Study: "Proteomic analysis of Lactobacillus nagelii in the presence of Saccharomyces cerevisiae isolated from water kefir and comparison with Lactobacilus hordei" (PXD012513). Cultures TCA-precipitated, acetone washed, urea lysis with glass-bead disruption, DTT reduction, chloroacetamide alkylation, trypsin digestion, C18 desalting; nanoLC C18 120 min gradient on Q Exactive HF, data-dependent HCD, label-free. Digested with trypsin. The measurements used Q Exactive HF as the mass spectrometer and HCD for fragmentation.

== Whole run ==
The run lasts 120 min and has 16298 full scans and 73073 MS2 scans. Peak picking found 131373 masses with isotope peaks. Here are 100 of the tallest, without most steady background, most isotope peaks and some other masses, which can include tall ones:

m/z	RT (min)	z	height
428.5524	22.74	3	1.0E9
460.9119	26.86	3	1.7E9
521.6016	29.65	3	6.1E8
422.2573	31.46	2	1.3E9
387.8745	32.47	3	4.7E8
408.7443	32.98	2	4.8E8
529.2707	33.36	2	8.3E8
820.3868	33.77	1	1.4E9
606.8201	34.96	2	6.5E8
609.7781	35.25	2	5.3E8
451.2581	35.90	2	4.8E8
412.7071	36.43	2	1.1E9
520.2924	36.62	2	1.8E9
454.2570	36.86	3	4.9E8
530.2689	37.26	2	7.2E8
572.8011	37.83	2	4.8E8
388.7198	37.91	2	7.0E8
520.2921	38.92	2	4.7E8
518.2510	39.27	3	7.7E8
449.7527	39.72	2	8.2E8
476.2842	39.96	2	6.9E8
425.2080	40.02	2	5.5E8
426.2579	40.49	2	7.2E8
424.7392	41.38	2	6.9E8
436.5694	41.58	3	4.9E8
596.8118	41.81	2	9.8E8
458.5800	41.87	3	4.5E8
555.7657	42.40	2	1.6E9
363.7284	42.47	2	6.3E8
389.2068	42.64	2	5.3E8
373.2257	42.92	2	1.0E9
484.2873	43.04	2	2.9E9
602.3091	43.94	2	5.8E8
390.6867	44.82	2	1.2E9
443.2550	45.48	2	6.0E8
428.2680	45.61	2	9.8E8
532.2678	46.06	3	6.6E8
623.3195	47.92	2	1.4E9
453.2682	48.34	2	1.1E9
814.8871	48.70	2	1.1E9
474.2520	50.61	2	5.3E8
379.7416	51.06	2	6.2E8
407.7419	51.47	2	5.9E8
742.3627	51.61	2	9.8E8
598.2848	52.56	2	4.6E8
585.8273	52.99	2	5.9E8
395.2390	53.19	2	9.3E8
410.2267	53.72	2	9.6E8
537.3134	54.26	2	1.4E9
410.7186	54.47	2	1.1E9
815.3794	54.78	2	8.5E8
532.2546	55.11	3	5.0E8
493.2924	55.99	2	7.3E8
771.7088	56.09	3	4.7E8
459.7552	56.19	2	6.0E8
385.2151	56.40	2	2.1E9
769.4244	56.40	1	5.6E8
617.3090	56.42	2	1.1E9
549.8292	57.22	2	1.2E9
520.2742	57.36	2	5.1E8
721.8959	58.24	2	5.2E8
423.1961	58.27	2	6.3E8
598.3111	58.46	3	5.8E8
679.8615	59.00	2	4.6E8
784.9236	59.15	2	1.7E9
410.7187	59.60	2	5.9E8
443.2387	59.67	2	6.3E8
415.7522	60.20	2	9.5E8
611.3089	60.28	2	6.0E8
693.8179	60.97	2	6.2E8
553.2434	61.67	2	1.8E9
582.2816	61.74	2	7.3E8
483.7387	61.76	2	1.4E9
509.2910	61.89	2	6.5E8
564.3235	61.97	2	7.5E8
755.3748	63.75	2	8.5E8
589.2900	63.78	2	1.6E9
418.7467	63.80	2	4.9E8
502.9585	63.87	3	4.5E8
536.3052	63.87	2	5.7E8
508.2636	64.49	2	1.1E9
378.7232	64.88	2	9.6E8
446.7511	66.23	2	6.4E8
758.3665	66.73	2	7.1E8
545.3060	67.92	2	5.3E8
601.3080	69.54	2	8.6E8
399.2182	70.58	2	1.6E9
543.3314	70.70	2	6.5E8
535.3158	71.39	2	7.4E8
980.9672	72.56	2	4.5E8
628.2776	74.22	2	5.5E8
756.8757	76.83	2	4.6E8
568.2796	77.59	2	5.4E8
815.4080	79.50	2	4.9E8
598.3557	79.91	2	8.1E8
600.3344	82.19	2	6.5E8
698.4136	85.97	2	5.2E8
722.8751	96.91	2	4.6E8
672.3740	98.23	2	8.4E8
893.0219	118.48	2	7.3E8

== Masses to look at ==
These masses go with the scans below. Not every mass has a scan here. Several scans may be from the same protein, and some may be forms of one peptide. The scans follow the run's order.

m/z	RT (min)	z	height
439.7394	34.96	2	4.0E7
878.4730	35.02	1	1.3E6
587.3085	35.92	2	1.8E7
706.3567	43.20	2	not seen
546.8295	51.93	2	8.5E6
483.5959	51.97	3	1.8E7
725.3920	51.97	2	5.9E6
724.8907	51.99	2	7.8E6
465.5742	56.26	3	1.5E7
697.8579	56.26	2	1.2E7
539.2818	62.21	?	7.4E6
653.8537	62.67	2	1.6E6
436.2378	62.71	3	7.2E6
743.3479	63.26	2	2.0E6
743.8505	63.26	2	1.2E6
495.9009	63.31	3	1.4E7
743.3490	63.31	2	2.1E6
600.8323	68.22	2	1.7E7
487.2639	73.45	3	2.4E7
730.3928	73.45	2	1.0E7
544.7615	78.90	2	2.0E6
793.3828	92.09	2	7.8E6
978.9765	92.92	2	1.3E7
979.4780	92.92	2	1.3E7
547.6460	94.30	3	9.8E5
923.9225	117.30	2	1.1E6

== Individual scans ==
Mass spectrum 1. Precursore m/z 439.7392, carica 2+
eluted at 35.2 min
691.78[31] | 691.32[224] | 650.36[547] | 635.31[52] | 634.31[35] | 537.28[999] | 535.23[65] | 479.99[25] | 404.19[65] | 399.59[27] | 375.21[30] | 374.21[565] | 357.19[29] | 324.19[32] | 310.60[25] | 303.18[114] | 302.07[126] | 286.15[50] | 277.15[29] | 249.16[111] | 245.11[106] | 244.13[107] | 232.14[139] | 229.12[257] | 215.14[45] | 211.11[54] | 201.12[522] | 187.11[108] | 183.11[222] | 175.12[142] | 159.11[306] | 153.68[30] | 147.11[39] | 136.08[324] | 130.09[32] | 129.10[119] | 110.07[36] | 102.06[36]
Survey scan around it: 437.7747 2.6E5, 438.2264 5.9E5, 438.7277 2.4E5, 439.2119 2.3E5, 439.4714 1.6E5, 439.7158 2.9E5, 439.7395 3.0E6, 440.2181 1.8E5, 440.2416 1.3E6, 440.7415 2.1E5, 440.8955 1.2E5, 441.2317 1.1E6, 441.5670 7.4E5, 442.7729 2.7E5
Suggested sequence: EVIYAQR, 99%
Protein: Protein translocase subunit SecA (secA, A0A3Q8C8Y9, Liquorilactobacillus hordei)
Fragment matches: a1 102.06 | immonium Y 136.08 | y1 175.12 | a2 201.12 | b2-H2O 211.11 | b2 229.12 | IY-CO internal 249.16 | IY internal 277.15 | y2-NH3 286.15 | y2 303.18 | b3-H2O 324.19 | y3-NH3 357.19 | y3 374.21 | y4 537.28 | y5 650.36

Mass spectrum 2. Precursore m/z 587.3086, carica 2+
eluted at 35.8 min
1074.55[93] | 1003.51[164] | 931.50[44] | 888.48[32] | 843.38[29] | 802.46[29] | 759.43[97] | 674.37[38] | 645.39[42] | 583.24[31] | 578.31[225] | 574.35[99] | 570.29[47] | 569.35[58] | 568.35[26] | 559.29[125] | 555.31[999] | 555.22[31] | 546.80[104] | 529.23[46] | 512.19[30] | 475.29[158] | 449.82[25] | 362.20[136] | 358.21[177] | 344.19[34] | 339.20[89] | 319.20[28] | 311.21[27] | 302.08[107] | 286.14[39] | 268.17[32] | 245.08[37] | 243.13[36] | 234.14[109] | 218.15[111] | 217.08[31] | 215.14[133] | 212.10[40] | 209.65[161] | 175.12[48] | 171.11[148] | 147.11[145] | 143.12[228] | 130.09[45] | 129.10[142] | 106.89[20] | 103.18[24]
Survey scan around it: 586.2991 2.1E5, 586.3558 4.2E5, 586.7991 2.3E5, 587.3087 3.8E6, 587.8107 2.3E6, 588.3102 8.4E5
Suggested sequence: VADENAVIQSK, 99%
Protein: Protein translocase subunit SecA (secA, A0A3Q8C8Y9, Liquorilactobacillus hordei)
Fragment matches: y1-H2O 129.10 | y1-NH3 130.09 | a2 143.12 | y1 147.11 | b2 171.11 | DE-CO internal 217.08 | y2 234.14 | DE internal 245.08 | b3 286.14 | y3-H2O 344.19 | y3 362.20 | y4 475.29 | b5-NH3 512.19 | b5 529.23 | y5 574.35 | prec-H2O(2+) 578.31 | b6-NH3 583.24 | y6 645.39 | y7 759.43 | y8 888.48 | y9 1003.51 | y10 1074.55

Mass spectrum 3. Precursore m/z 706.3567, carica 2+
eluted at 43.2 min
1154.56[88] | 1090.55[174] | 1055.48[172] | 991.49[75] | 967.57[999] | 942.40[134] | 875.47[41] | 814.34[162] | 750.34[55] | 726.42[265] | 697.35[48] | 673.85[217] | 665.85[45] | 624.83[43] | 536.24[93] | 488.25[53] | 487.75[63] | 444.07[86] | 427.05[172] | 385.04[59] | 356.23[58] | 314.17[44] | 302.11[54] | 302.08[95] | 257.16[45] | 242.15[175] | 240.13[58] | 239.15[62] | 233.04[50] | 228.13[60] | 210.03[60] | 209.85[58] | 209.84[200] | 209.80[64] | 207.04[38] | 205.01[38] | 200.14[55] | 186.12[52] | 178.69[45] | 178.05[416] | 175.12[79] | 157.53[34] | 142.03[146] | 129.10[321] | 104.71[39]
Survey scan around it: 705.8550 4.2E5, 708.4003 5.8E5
Suggested sequence: KQVLQYDDVM[Oxidation]R picked at isotope +1, 99%
Protein: Protein translocase subunit SecA (secA, A0A3Q8C8Y9, Liquorilactobacillus hordei)
Fragment matches: y1 175.12 | b2-H2O 239.15 | b2-NH3 240.13 | b2 257.16 | b3 356.23 | y4 536.24 | prec-CH4SO(2+) 673.85 | prec-NH3(2+) 697.35 | y6-CH4SO 750.34 | y6 814.34 | b7 875.47 | y7 942.40 | y8-CH4SO 991.49 | y8 1055.48 | y9-CH4SO 1090.55 | y9 1154.56

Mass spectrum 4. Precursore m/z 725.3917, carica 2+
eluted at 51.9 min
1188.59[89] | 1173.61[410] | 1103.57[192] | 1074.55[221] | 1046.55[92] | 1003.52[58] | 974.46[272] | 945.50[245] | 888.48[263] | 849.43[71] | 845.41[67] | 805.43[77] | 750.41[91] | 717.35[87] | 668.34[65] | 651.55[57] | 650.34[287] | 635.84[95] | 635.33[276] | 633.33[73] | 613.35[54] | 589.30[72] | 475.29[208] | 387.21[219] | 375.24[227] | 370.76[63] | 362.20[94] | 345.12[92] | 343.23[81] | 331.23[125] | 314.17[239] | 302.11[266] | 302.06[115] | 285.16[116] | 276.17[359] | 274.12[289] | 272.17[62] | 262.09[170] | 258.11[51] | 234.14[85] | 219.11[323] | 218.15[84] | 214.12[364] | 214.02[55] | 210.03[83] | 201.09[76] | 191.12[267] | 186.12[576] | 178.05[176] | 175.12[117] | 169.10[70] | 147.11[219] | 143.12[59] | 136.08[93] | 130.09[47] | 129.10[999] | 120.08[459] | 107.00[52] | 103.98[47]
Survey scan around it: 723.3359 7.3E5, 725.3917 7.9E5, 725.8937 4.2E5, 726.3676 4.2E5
Suggested sequence: FKVADENAVIQSK picked at isotope +1, 99%
Protein: Protein translocase subunit SecA (secA, A0A3Q8C8Y9, Liquorilactobacillus hordei)
Fragment matches: immonium F 120.08 | y1-H2O 129.10 | y1-NH3 130.09 | y1 147.11 | y2 234.14 | b2 276.17 | NAV internal 285.16 | y3 362.20 | b3 375.24 | y4 475.29 | y8 888.48 | y9 1003.52 | y10 1074.55 | y11 1173.61

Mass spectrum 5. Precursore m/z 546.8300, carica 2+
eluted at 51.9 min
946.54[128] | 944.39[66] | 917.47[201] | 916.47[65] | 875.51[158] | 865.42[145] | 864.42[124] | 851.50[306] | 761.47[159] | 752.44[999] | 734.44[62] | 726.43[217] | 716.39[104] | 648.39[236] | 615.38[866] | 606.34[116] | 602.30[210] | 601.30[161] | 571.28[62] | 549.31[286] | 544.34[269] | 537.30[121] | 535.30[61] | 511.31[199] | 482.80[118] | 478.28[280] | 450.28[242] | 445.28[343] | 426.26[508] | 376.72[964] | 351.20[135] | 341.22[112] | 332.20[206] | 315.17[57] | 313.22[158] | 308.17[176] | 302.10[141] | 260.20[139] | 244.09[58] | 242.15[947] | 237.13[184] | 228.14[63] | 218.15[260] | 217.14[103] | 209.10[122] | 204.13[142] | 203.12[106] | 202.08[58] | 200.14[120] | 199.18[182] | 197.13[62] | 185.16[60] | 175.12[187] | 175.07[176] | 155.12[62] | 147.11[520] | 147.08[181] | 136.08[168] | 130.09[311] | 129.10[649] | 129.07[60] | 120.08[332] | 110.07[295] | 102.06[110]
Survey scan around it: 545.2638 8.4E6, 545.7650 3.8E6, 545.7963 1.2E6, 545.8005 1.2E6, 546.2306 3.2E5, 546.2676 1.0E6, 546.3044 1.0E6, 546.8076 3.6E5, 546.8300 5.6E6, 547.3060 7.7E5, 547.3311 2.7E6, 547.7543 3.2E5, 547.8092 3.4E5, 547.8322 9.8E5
Suggested sequence: AGIVHAVLNAK, 99%
Protein: Protein translocase subunit SecA (secA, A0A3Q8C8Y9, Liquorilactobacillus hordei)
Fragment matches: immonium H 110.07 | b2 129.07 | y1-H2O 129.10 | y1-NH3 130.09 | y1 147.11 | y2-H2O 200.14 | HA internal 209.10 | y2 218.15 | LN internal 228.14 | VH internal 237.13 | b3 242.15 | VHA internal 308.17 | a4 313.22 | y3-NH3 315.17 | y3 332.20 | b4 341.22 | y7(2+) 376.72 | y8(2+) 426.26 | y4 445.28 | a5 450.28 | b5 478.28 | y9(2+) 482.80 | y10(2+) 511.31 | y5 544.34 | b6 549.31 | y6 615.38 | b7 648.39 | y7 752.44 | b8 761.47 | y8 851.50 | b9 875.51 | b10 946.54

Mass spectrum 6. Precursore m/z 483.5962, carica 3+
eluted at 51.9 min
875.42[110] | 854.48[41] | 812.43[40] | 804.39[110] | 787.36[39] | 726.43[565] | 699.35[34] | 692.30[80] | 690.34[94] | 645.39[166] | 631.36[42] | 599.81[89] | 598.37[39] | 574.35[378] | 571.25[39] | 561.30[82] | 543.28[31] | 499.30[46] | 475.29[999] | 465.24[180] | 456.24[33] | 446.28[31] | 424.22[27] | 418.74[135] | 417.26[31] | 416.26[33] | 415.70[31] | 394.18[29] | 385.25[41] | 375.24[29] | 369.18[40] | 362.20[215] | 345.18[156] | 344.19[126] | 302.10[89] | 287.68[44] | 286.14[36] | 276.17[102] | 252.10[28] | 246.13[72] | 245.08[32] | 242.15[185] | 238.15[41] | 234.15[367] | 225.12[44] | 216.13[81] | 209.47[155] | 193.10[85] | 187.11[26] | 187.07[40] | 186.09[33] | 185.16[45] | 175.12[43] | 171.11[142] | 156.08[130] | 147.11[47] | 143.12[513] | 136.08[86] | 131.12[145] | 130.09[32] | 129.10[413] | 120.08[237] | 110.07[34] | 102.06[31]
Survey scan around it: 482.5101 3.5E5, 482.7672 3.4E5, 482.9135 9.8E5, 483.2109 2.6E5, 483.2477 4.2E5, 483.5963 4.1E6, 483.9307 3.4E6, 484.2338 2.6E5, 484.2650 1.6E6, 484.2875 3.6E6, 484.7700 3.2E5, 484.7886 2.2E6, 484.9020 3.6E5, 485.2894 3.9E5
Compared with scan 2, the neutral mass is about 275.16 Da heavier. Shared peaks include scan 2's y1, y2, y3, y4, y5 and y6. Moved by the same mass: that scan's b2 to 446.28 (b4 here), b3 to 561.30 (b5 here), b5 to 804.39 (b7 here).
Suggested sequence: FKVADENAVIQSK, 99%
Protein: Protein translocase subunit SecA (secA, A0A3Q8C8Y9, Liquorilactobacillus hordei)
Fragment matches: immonium E 102.06 | immonium F 120.08 | y1-H2O 129.10 | y1-NH3 130.09 | VA-CO internal 143.12 | y1 147.11 | VA internal 171.11 | NA internal 186.09 | AD internal 187.07 | y2-H2O 216.13 | y2 234.15 | y4(2+) 238.15 | IQ internal 242.15 | DE internal 245.08 | b2 276.17 | VAD internal 286.14 | y5(2+) 287.68 | y3-H2O 344.19 | y3-NH3 345.18 | y3 362.20 | b3 375.24 | b7-NH3(2+) 394.18 | b4 446.28 | y4 475.29 | b5 561.30 | y5 574.35 | b11-NH3(2+) 599.81 | y6 645.39 | b6 690.34 | b7-NH3 787.36 | b7 804.39 | b8 875.42

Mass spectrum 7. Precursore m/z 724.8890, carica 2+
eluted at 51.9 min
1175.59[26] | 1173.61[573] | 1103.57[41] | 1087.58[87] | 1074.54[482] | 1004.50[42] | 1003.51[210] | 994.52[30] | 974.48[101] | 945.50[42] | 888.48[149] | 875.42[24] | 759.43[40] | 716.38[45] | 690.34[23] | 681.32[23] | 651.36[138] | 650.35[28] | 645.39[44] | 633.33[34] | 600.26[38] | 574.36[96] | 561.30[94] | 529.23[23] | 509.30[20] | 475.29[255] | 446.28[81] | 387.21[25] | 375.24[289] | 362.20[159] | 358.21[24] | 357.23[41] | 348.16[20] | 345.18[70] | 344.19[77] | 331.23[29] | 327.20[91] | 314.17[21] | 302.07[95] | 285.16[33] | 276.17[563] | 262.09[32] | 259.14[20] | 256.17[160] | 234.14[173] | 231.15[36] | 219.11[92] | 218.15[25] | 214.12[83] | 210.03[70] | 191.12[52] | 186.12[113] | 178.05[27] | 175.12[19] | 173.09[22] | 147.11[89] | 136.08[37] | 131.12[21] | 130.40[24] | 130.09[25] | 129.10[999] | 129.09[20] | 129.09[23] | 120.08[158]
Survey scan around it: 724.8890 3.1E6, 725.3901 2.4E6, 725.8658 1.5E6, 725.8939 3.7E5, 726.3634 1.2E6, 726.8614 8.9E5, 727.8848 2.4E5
The same neutral mass as scan 6, at another charge and at about the same time. Shared peaks include that scan's b6, b8, y1, y2, y3, y4, y5 and y6.
Suggested sequence: FKVADENAVIQSK, 99%
Protein: Protein translocase subunit SecA (secA, A0A3Q8C8Y9, Liquorilactobacillus hordei)
Fragment matches: immonium F 120.08 | y1-H2O 129.10 | y1-NH3 130.09 | y1 147.11 | y2 234.14 | b2-NH3 259.14 | b2 276.17 | NAV internal 285.16 | y3-H2O 344.19 | y3-NH3 345.18 | b3-H2O 357.23 | b3-NH3 358.21 | y3 362.20 | b3 375.24 | b4 446.28 | y4 475.29 | b5 561.30 | y5 574.36 | y6 645.39 | y12(2+) 651.36 | b6 690.34 | prec-NH3(2+) 716.38 | y7 759.43 | b8 875.42 | y8 888.48 | y9 1003.51 | y10 1074.54 | b10 1087.58 | y11 1173.61

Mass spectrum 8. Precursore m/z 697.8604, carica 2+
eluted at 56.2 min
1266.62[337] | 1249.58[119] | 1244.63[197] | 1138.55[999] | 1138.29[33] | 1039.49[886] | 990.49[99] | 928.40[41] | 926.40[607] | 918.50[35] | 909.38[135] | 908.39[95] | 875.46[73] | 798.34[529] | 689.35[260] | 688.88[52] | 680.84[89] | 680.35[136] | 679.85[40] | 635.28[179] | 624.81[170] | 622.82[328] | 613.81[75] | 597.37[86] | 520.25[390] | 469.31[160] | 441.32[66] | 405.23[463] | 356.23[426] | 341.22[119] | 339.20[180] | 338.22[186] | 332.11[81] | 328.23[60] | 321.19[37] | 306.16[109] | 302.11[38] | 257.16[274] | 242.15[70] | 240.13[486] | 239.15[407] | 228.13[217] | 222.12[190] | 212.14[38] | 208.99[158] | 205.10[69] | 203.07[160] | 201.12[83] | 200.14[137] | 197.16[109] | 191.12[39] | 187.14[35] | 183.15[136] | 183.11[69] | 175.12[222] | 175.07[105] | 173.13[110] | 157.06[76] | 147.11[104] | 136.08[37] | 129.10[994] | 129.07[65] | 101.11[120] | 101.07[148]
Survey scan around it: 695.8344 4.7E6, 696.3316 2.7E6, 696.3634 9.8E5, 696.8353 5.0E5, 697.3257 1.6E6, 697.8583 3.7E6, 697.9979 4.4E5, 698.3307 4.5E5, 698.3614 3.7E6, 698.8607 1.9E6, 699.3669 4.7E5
Suggested sequence: KQVLQYDDVMR, 99%
Protein: Protein translocase subunit SecA (secA, A0A3Q8C8Y9, Liquorilactobacillus hordei)
Fragment matches: immonium Q 101.07 | a1 101.11 | immonium Y 136.08 | y1 175.12 | QV-CO internal 200.14 | QV internal 228.13 | b2-H2O 239.15 | b2-NH3 240.13 | LQ internal 242.15 | b2 257.16 | y2 306.16 | a3 328.23 | b3-H2O 338.22 | b3-NH3 339.20 | QVL internal 341.22 | b3 356.23 | y3 405.23 | a4 441.32 | b4 469.31 | y4 520.25 | b5 597.37 | y10-H2O(2+) 624.81 | y5 635.28 | prec-NH3(2+) 689.35 | y6 798.34 | b7 875.46 | y7-H2O 908.39 | y7-NH3 909.38 | y7 926.40 | b8 990.49 | y8 1039.49 | y9 1138.55 | y10-NH3 1249.58 | y10 1266.62

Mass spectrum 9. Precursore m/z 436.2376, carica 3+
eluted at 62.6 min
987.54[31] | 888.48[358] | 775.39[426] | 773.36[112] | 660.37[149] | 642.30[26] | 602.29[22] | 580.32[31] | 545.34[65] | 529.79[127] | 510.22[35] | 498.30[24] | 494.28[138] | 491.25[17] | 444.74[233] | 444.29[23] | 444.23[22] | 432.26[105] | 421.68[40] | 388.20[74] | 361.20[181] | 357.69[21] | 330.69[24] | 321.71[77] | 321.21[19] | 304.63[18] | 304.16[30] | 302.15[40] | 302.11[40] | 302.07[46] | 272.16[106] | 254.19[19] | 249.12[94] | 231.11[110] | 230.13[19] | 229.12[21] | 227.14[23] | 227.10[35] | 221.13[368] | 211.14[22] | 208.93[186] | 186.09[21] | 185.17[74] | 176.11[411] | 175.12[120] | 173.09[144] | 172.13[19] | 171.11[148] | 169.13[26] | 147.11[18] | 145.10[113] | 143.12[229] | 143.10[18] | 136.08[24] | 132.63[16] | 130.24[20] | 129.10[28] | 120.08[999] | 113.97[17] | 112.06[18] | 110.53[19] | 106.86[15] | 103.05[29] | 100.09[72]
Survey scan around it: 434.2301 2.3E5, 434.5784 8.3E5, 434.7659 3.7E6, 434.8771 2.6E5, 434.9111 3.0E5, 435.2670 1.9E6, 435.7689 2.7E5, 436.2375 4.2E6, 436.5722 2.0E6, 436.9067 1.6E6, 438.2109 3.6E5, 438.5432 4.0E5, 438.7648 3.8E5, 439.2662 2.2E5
Suggested sequence: FTAVIDDIKER, 99%
Protein: Protein translocase subunit SecA (secA, A0A3Q8C8Y9, Liquorilactobacillus hordei)
Fragment matches: immonium F 120.08 | AV-CO internal 143.12 | TA-CO internal 145.10 | AV internal 171.11 | TA internal 173.09 | y1 175.12 | a2 221.13 | ID internal 229.12 | b2-H2O 231.11 | b2 249.12 | TAV internal 272.16 | b3-H2O 302.15 | y2 304.16 | y5(2+) 330.69 | y6(2+) 388.20 | y3 432.26 | y7(2+) 444.74 | y8(2+) 494.28 | y9(2+) 529.79 | y4 545.34 | y10(2+) 580.32 | y5 660.37 | y6 775.39 | y7 888.48 | y8 987.54

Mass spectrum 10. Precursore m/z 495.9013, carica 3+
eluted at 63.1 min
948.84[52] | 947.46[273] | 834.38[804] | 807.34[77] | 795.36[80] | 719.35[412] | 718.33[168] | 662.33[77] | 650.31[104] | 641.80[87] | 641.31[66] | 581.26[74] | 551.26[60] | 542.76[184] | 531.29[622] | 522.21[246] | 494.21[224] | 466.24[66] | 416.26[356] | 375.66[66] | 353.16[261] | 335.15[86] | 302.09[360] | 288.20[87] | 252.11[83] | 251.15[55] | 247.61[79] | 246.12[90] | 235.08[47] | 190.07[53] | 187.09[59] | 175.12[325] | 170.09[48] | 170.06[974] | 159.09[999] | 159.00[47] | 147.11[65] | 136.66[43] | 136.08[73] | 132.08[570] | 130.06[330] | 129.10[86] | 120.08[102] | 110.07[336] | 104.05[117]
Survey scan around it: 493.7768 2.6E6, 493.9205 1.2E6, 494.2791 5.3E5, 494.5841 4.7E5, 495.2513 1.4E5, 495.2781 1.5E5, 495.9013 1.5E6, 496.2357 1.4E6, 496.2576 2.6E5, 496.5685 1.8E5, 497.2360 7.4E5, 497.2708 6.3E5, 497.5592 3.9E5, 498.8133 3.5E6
Suggested sequence: WTNHIDGMDQLR, 99%
Protein: Protein translocase subunit SecA (secA, A0A3Q8C8Y9, Liquorilactobacillus hordei)
Fragment matches: immonium M 104.05 | immonium H 110.07 | immonium W 159.09 | y1 175.12 | HI internal 251.15 | NH internal 252.11 | y2 288.20 | TNH-H2O internal 335.15 | TNH internal 353.16 | b6-NH3(2+) 375.66 | y3 416.26 | TNHI internal 466.24 | b4-NH3 522.21 | y4 531.29 | y9(2+) 542.76 | y11-H2O(2+) 641.31 | y11-NH3(2+) 641.80 | y11(2+) 650.31 | y5 662.33 | y6 719.35 | b7-NH3 807.34 | y7 834.38 | y8 947.46

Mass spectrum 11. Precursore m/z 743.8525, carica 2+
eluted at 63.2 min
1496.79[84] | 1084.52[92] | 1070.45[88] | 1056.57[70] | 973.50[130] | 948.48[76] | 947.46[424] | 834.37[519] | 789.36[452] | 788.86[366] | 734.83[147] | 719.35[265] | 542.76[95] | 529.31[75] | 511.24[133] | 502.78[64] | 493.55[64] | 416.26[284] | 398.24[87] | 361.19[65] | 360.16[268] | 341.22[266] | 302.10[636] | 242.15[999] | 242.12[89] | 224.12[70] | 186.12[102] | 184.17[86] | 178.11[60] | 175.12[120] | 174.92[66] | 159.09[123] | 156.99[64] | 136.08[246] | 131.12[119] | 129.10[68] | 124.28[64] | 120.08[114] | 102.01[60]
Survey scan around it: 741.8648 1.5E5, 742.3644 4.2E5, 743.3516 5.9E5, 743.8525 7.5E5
Suggested sequence: WTNHIDGMDQLR picked at isotope +1, 99%
Protein: Protein translocase subunit SecA (secA, A0A3Q8C8Y9, Liquorilactobacillus hordei)
Fragment matches: immonium W 159.09 | y1 175.12 | y3 416.26 | y9(2+) 542.76 | y6 719.35 | prec-NH3(2+) 734.83 | y7 834.37 | y8 947.46 | b9 1070.45 | y9 1084.52

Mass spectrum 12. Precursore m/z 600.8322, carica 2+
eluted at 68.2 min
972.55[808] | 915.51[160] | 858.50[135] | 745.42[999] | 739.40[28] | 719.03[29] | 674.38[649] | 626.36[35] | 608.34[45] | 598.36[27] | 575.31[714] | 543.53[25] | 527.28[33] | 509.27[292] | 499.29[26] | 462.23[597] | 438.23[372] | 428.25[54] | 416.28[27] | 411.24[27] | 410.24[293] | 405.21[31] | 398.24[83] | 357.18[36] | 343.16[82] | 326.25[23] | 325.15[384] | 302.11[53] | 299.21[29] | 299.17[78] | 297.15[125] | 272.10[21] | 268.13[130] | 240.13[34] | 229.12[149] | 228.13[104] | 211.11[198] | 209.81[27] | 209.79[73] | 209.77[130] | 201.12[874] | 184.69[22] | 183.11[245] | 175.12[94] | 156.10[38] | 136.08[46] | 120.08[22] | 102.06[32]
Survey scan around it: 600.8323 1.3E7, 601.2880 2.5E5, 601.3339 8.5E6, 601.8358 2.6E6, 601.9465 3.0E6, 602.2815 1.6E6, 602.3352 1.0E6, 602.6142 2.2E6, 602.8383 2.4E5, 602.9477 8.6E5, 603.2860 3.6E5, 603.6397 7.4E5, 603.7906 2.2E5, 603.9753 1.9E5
Suggested sequence: EVGGLAVIGTER, 99%
Protein: Protein translocase subunit SecA (secA, A0A3Q8C8Y9, Liquorilactobacillus hordei)
Fragment matches: a1 102.06 | y1 175.12 | a2 201.12 | b2-H2O 211.11 | GGL internal 228.13 | b2 229.12 | b3-H2O 268.13 | GGLA internal 299.17 | b4-H2O 325.15 | b4 343.16 | y3 405.21 | b5-H2O 438.23 | y4 462.23 | a6 499.29 | b6-H2O 509.27 | b6 527.28 | y5 575.31 | a7 598.36 | b7-H2O 608.34 | b7 626.36 | y6 674.38 | y7 745.42 | y8 858.50 | y10 972.55

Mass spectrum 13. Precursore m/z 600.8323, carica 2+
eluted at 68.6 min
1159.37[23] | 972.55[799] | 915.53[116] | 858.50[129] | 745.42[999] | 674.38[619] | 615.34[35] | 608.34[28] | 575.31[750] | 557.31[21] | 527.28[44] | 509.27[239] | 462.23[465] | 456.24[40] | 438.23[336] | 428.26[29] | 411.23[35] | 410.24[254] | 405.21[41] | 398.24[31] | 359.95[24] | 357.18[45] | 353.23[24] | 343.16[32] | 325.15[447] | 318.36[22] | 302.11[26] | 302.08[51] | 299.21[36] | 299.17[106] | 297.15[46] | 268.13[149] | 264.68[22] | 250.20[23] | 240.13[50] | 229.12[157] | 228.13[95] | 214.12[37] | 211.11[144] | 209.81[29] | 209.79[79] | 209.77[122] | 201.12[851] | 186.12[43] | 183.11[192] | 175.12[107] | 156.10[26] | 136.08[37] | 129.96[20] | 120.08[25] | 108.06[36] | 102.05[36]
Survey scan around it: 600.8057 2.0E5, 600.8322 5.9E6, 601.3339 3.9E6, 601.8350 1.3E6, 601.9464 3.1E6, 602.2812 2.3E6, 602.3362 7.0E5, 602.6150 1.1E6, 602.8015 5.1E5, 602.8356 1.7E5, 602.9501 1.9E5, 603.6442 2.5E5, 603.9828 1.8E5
The same precursor as scan 12 and at about the same time. Shared peaks include scan 12's y1, y3, y4, y5, y6, y7, y8 and y10.
Suggested sequence: EVGGLAVIGTER, 99%
Protein: Protein translocase subunit SecA (secA, A0A3Q8C8Y9, Liquorilactobacillus hordei)
Fragment matches: a1 102.05 | y1 175.12 | a2 201.12 | b2-H2O 211.11 | VGG internal 214.12 | GGL internal 228.13 | b2 229.12 | b3-H2O 268.13 | GGLA internal 299.17 | b4-H2O 325.15 | b4 343.16 | y3 405.21 | b5-H2O 438.23 | b5 456.24 | y4 462.23 | b6-H2O 509.27 | b6 527.28 | y5-H2O 557.31 | y5 575.31 | b7-H2O 608.34 | y6 674.38 | y7 745.42 | y8 858.50 | y9 915.53 | y10 972.55

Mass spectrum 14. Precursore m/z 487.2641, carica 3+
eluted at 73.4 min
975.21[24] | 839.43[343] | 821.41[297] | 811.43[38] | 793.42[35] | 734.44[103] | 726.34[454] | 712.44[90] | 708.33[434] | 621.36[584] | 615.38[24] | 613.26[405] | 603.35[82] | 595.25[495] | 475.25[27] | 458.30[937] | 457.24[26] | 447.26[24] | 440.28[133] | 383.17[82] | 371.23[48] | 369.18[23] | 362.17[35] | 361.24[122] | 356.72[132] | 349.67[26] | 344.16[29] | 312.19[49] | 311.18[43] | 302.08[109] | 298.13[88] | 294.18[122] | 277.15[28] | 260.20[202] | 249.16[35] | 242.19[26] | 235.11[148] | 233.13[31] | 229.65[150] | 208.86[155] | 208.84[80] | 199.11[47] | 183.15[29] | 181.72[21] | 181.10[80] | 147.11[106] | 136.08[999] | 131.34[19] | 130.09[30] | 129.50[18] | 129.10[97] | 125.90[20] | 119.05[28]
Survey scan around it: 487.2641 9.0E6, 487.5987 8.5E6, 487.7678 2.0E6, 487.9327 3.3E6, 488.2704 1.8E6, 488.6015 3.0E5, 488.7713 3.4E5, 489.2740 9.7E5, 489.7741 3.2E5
Suggested sequence: EDRPDLLYPTLK, 99%
Protein: Protein translocase subunit SecA (secA, A0A3Q8C8Y9, Liquorilactobacillus hordei)
Fragment matches: y1-H2O 129.10 | y1-NH3 130.09 | immonium Y 136.08 | y1 147.11 | PT-H2O internal 181.10 | PT internal 199.11 | y4(2+) 229.65 | y2-H2O 242.19 | LY-CO internal 249.16 | y2 260.20 | LY internal 277.15 | PTL-H2O internal 294.18 | b5-H2O(2+) 298.13 | y5(2+) 311.18 | PTL internal 312.19 | YPT-H2O internal 344.16 | y3 361.24 | YPT internal 362.17 | b3-H2O 383.17 | y4-H2O 440.28 | y4 458.30 | LYPT internal 475.25 | b5-H2O 595.25 | y5-H2O 603.35 | b5 613.26 | y5 621.36 | b6-H2O 708.33 | b6 726.34 | y6 734.44 | a7 811.43 | b7-H2O 821.41 | b7 839.43

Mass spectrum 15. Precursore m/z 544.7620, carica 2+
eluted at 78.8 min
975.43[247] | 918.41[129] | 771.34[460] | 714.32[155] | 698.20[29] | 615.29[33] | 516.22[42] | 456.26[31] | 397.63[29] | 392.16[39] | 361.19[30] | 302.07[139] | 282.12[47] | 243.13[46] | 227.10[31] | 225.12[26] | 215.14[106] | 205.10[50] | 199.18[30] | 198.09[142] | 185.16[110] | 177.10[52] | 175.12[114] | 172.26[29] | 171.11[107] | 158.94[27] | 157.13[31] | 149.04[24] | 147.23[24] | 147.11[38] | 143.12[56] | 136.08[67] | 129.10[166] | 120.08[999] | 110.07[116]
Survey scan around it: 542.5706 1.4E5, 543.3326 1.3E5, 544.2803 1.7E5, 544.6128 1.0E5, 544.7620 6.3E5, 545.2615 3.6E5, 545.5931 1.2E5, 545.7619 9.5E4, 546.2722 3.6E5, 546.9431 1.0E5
Suggested sequence: LGFGGGYFDR, 99%
Protein: 5-formyltetrahydrofolate cyclo-ligase (BSQ49_07730, A0A3S6QPV5, Liquorilactobacillus hordei)
Fragment matches: immonium F 120.08 | immonium Y 136.08 | a2 143.12 | b2 171.11 | y1 175.12 | GF-CO internal 177.10 | GF internal 205.10 | y6 714.32 | y7 771.34 | y8 918.41 | y9 975.43

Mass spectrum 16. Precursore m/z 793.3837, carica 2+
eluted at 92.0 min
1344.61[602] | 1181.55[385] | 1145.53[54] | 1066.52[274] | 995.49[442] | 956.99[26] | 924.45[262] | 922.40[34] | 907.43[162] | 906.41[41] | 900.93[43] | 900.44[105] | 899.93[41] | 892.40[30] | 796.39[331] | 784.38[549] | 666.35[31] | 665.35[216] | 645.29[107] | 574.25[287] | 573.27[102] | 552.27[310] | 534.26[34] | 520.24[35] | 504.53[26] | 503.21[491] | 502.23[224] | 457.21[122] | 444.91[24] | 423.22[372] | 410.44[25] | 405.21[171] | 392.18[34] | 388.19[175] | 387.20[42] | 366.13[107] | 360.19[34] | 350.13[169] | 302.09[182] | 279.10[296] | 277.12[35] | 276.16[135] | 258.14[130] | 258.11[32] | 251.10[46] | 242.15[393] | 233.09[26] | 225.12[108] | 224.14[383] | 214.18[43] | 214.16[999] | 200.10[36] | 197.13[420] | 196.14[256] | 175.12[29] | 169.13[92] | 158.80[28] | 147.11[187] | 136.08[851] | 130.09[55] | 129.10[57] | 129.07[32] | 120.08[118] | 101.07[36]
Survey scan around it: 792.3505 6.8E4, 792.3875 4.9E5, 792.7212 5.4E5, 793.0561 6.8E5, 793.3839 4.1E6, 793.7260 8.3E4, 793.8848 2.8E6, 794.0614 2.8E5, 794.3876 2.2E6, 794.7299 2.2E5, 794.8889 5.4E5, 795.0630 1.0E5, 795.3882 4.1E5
Suggested sequence: QLYDAAQMLEFEK, 99%
Protein: Protein translocase subunit SecA (secA, A0A3Q8C8Y9, Liquorilactobacillus hordei)
Fragment matches: a1 101.07 | immonium F 120.08 | y1-H2O 129.10 | y1-NH3 130.09 | immonium Y 136.08 | y1 147.11 | AQ internal 200.10 | a2 214.16 | b2-H2O 224.14 | b2-NH3 225.12 | b2 242.15 | YD-CO internal 251.10 | DAA internal 258.11 | y2-H2O 258.14 | y2 276.16 | EF internal 277.12 | YD internal 279.10 | YDA internal 350.13 | b3-H2O 387.20 | b3-NH3 388.19 | b3 405.21 | y3 423.22 | b4-H2O 502.23 | b4-NH3 503.21 | b4 520.24 | y4-H2O 534.26 | y4 552.27 | b5-H2O 573.27 | b5-NH3 574.25 | b6-NH3 645.29 | y5 665.35 | prec-H2O(2+) 784.38 | y6 796.39 | y7-NH3 907.43 | y7 924.45 | y8 995.49 | y9 1066.52 | b10-H2O 1145.53 | y10 1181.55 | y11 1344.61

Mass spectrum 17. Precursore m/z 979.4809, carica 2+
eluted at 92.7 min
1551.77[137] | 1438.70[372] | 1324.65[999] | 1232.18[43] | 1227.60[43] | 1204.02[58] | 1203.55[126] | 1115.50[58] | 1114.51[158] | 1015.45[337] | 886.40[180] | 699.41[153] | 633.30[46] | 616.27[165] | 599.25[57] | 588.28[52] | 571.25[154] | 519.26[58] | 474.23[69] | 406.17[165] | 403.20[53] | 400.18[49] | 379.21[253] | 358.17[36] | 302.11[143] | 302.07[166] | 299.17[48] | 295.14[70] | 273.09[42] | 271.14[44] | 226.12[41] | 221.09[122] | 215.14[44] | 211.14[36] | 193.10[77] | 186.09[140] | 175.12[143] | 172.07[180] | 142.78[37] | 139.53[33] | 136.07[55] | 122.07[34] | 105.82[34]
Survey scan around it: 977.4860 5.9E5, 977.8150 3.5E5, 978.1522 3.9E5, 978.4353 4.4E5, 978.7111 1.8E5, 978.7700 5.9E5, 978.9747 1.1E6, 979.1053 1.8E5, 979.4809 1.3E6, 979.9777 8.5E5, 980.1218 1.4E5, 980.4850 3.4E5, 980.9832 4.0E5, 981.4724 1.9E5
Suggested sequence: GYGQLNPLVEYQTDGFR picked at isotope +1, 99%
Protein: Protein translocase subunit SecA (secA, A0A3Q8C8Y9, Liquorilactobacillus hordei)
Fragment matches: immonium Y 136.07 | y1 175.12 | GQ internal 186.09 | a2 193.10 | b2 221.09 | GQL internal 299.17 | y3 379.21 | b4 406.17 | b5 519.26 | b6-NH3 616.27 | b6 633.30 | y7 886.40 | y8 1015.45 | y9 1114.51 | y10 1227.60 | y11 1324.65 | y12 1438.70 | y13 1551.77

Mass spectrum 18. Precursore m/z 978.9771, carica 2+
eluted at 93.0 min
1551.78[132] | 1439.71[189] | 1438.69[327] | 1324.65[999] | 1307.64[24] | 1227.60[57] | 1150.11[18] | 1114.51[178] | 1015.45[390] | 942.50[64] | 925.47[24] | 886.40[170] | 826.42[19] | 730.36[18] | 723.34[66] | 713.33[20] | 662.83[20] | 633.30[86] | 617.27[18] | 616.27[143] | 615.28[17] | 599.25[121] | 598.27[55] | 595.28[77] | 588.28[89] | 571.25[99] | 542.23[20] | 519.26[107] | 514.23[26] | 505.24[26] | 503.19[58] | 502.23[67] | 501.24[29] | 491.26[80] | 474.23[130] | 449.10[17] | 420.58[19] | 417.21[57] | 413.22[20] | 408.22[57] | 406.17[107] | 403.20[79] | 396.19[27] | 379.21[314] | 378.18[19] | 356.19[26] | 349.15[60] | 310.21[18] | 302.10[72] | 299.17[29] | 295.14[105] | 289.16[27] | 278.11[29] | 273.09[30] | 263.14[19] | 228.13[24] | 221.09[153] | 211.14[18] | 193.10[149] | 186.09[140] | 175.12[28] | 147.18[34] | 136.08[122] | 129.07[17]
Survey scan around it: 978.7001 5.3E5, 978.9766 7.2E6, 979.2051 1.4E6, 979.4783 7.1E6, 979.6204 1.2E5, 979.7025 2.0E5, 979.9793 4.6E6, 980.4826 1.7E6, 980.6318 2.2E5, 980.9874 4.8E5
Suggested sequence: GYGQLNPLVEYQTDGFR, 99%
Protein: Protein translocase subunit SecA (secA, A0A3Q8C8Y9, Liquorilactobacillus hordei)
Fragment matches: immonium Y 136.08 | y1 175.12 | GQ internal 186.09 | a2 193.10 | PL internal 211.14 | b2 221.09 | LN internal 228.13 | b3 278.11 | GQL internal 299.17 | PLV internal 310.21 | YGQ internal 349.15 | QLN internal 356.19 | a4 378.18 | y3 379.21 | b4 406.17 | GQLN internal 413.22 | a5 491.26 | b5-H2O 501.24 | b5-NH3 502.23 | b5 519.26 | y5 595.28 | b6-H2O 615.28 | b6-NH3 616.27 | b6 633.30 | y11(2+) 662.83 | b7-NH3 713.33 | y6 723.34 | y7 886.40 | b9-NH3 925.47 | b9 942.50 | y8 1015.45 | y9 1114.51 | y10 1227.60 | y11-NH3 1307.64 | y11 1324.65 | y12 1438.69 | y13 1551.78

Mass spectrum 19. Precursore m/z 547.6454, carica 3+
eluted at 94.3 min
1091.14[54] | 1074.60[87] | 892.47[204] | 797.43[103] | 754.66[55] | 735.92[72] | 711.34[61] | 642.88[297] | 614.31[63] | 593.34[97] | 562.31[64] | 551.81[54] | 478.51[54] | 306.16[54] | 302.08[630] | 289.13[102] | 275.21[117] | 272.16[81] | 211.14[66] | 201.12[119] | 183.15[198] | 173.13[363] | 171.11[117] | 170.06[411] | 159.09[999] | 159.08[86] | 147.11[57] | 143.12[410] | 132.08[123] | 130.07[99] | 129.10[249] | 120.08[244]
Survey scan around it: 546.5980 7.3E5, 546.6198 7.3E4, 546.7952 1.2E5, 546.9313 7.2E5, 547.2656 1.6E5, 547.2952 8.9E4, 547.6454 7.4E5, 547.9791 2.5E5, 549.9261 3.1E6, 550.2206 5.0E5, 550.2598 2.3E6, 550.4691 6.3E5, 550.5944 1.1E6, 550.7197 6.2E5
Suggested sequence: AVWPLEETDVLIKK, 75%
Protein: 5-formyltetrahydrofolate cyclo-ligase (BSQ49_07730, A0A3S6QPV5, Liquorilactobacillus hordei), if the peptide is right
Fragment matches: y1-H2O 129.10 | a2 143.12 | y1 147.11 | immonium W 159.09 | b2 171.11 | y2 275.21 | y11(2+) 642.88 | y12(2+) 735.92 | y9 1074.60

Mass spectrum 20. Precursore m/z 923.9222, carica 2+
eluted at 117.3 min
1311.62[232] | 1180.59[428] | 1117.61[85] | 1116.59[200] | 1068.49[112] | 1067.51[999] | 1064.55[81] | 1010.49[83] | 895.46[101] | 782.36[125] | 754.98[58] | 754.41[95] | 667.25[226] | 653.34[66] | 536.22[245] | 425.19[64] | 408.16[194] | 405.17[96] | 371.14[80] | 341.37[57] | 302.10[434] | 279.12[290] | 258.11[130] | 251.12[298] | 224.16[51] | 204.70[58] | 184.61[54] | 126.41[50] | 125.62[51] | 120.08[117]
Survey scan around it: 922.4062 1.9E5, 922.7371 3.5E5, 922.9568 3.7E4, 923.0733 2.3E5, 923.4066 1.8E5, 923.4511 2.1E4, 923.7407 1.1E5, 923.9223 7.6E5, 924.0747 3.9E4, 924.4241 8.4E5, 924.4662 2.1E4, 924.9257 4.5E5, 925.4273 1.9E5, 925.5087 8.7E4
Suggested sequence: MFEQMIGDIEYDVTR, 99%
Protein: Protein translocase subunit SecA (secA, A0A3Q8C8Y9, Liquorilactobacillus hordei)
Fragment matches: immonium F 120.08 | a2 251.12 | EQ internal 258.11 | b2 279.12 | b3 408.16 | b4 536.22 | y5 653.34 | b5 667.25 | y6 782.36 | y7 895.46 | y8 1010.49 | y9 1067.51 | y10 1180.59 | y11 1311.62

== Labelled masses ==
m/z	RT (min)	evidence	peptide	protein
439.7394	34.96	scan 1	EVIYAQR	secA
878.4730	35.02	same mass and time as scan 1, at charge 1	EVIYAQR	secA
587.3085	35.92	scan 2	VADENAVIQSK	secA
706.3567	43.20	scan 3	KQVLQYDDVM[Oxidation]R picked at isotope +1	secA
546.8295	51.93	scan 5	AGIVHAVLNAK	secA
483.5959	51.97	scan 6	FKVADENAVIQSK	secA
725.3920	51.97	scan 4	FKVADENAVIQSK picked at isotope +1	secA
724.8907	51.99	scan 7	FKVADENAVIQSK	secA
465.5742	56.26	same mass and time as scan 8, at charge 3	KQVLQYDDVMR	secA
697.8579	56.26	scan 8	KQVLQYDDVMR	secA
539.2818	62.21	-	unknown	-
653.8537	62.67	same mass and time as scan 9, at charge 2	FTAVIDDIKER	secA
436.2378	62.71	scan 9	FTAVIDDIKER	secA
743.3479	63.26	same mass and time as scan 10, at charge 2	WTNHIDGMDQLR	secA
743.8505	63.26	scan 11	WTNHIDGMDQLR picked at isotope +1	secA
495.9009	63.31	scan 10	WTNHIDGMDQLR	secA
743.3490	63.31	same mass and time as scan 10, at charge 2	WTNHIDGMDQLR	secA
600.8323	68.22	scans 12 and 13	EVGGLAVIGTER	secA
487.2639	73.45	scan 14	EDRPDLLYPTLK	secA
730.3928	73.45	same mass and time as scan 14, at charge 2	EDRPDLLYPTLK	secA
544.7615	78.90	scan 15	LGFGGGYFDR	5-formyltetrahydrofolate cyclo-ligase (A0A3S6QPV5)
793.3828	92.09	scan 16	QLYDAAQMLEFEK	secA
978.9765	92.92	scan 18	GYGQLNPLVEYQTDGFR	secA
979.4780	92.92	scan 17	GYGQLNPLVEYQTDGFR picked at isotope +1	secA
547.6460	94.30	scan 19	AVWPLEETDVLIKK (uncertain)	5-formyltetrahydrofolate cyclo-ligase (A0A3S6QPV5), if the peptide is right
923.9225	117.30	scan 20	MFEQMIGDIEYDVTR	secA

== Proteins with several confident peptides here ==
- Scans 1, 2, 3, 4, 5, 6, 7, 8, 9, 10, 11, 12, 13, 14, 16, 17, 18 and 20: 12 peptides of Protein translocase subunit SecA (secA, A0A3Q8C8Y9, Liquorilactobacillus hordei). These scans cover residues 401-412, 415-425, 452-462, 501-512, 561-573, 595-605, 609-615, 702-714, 725-736 and 743-774 of its 787 residues.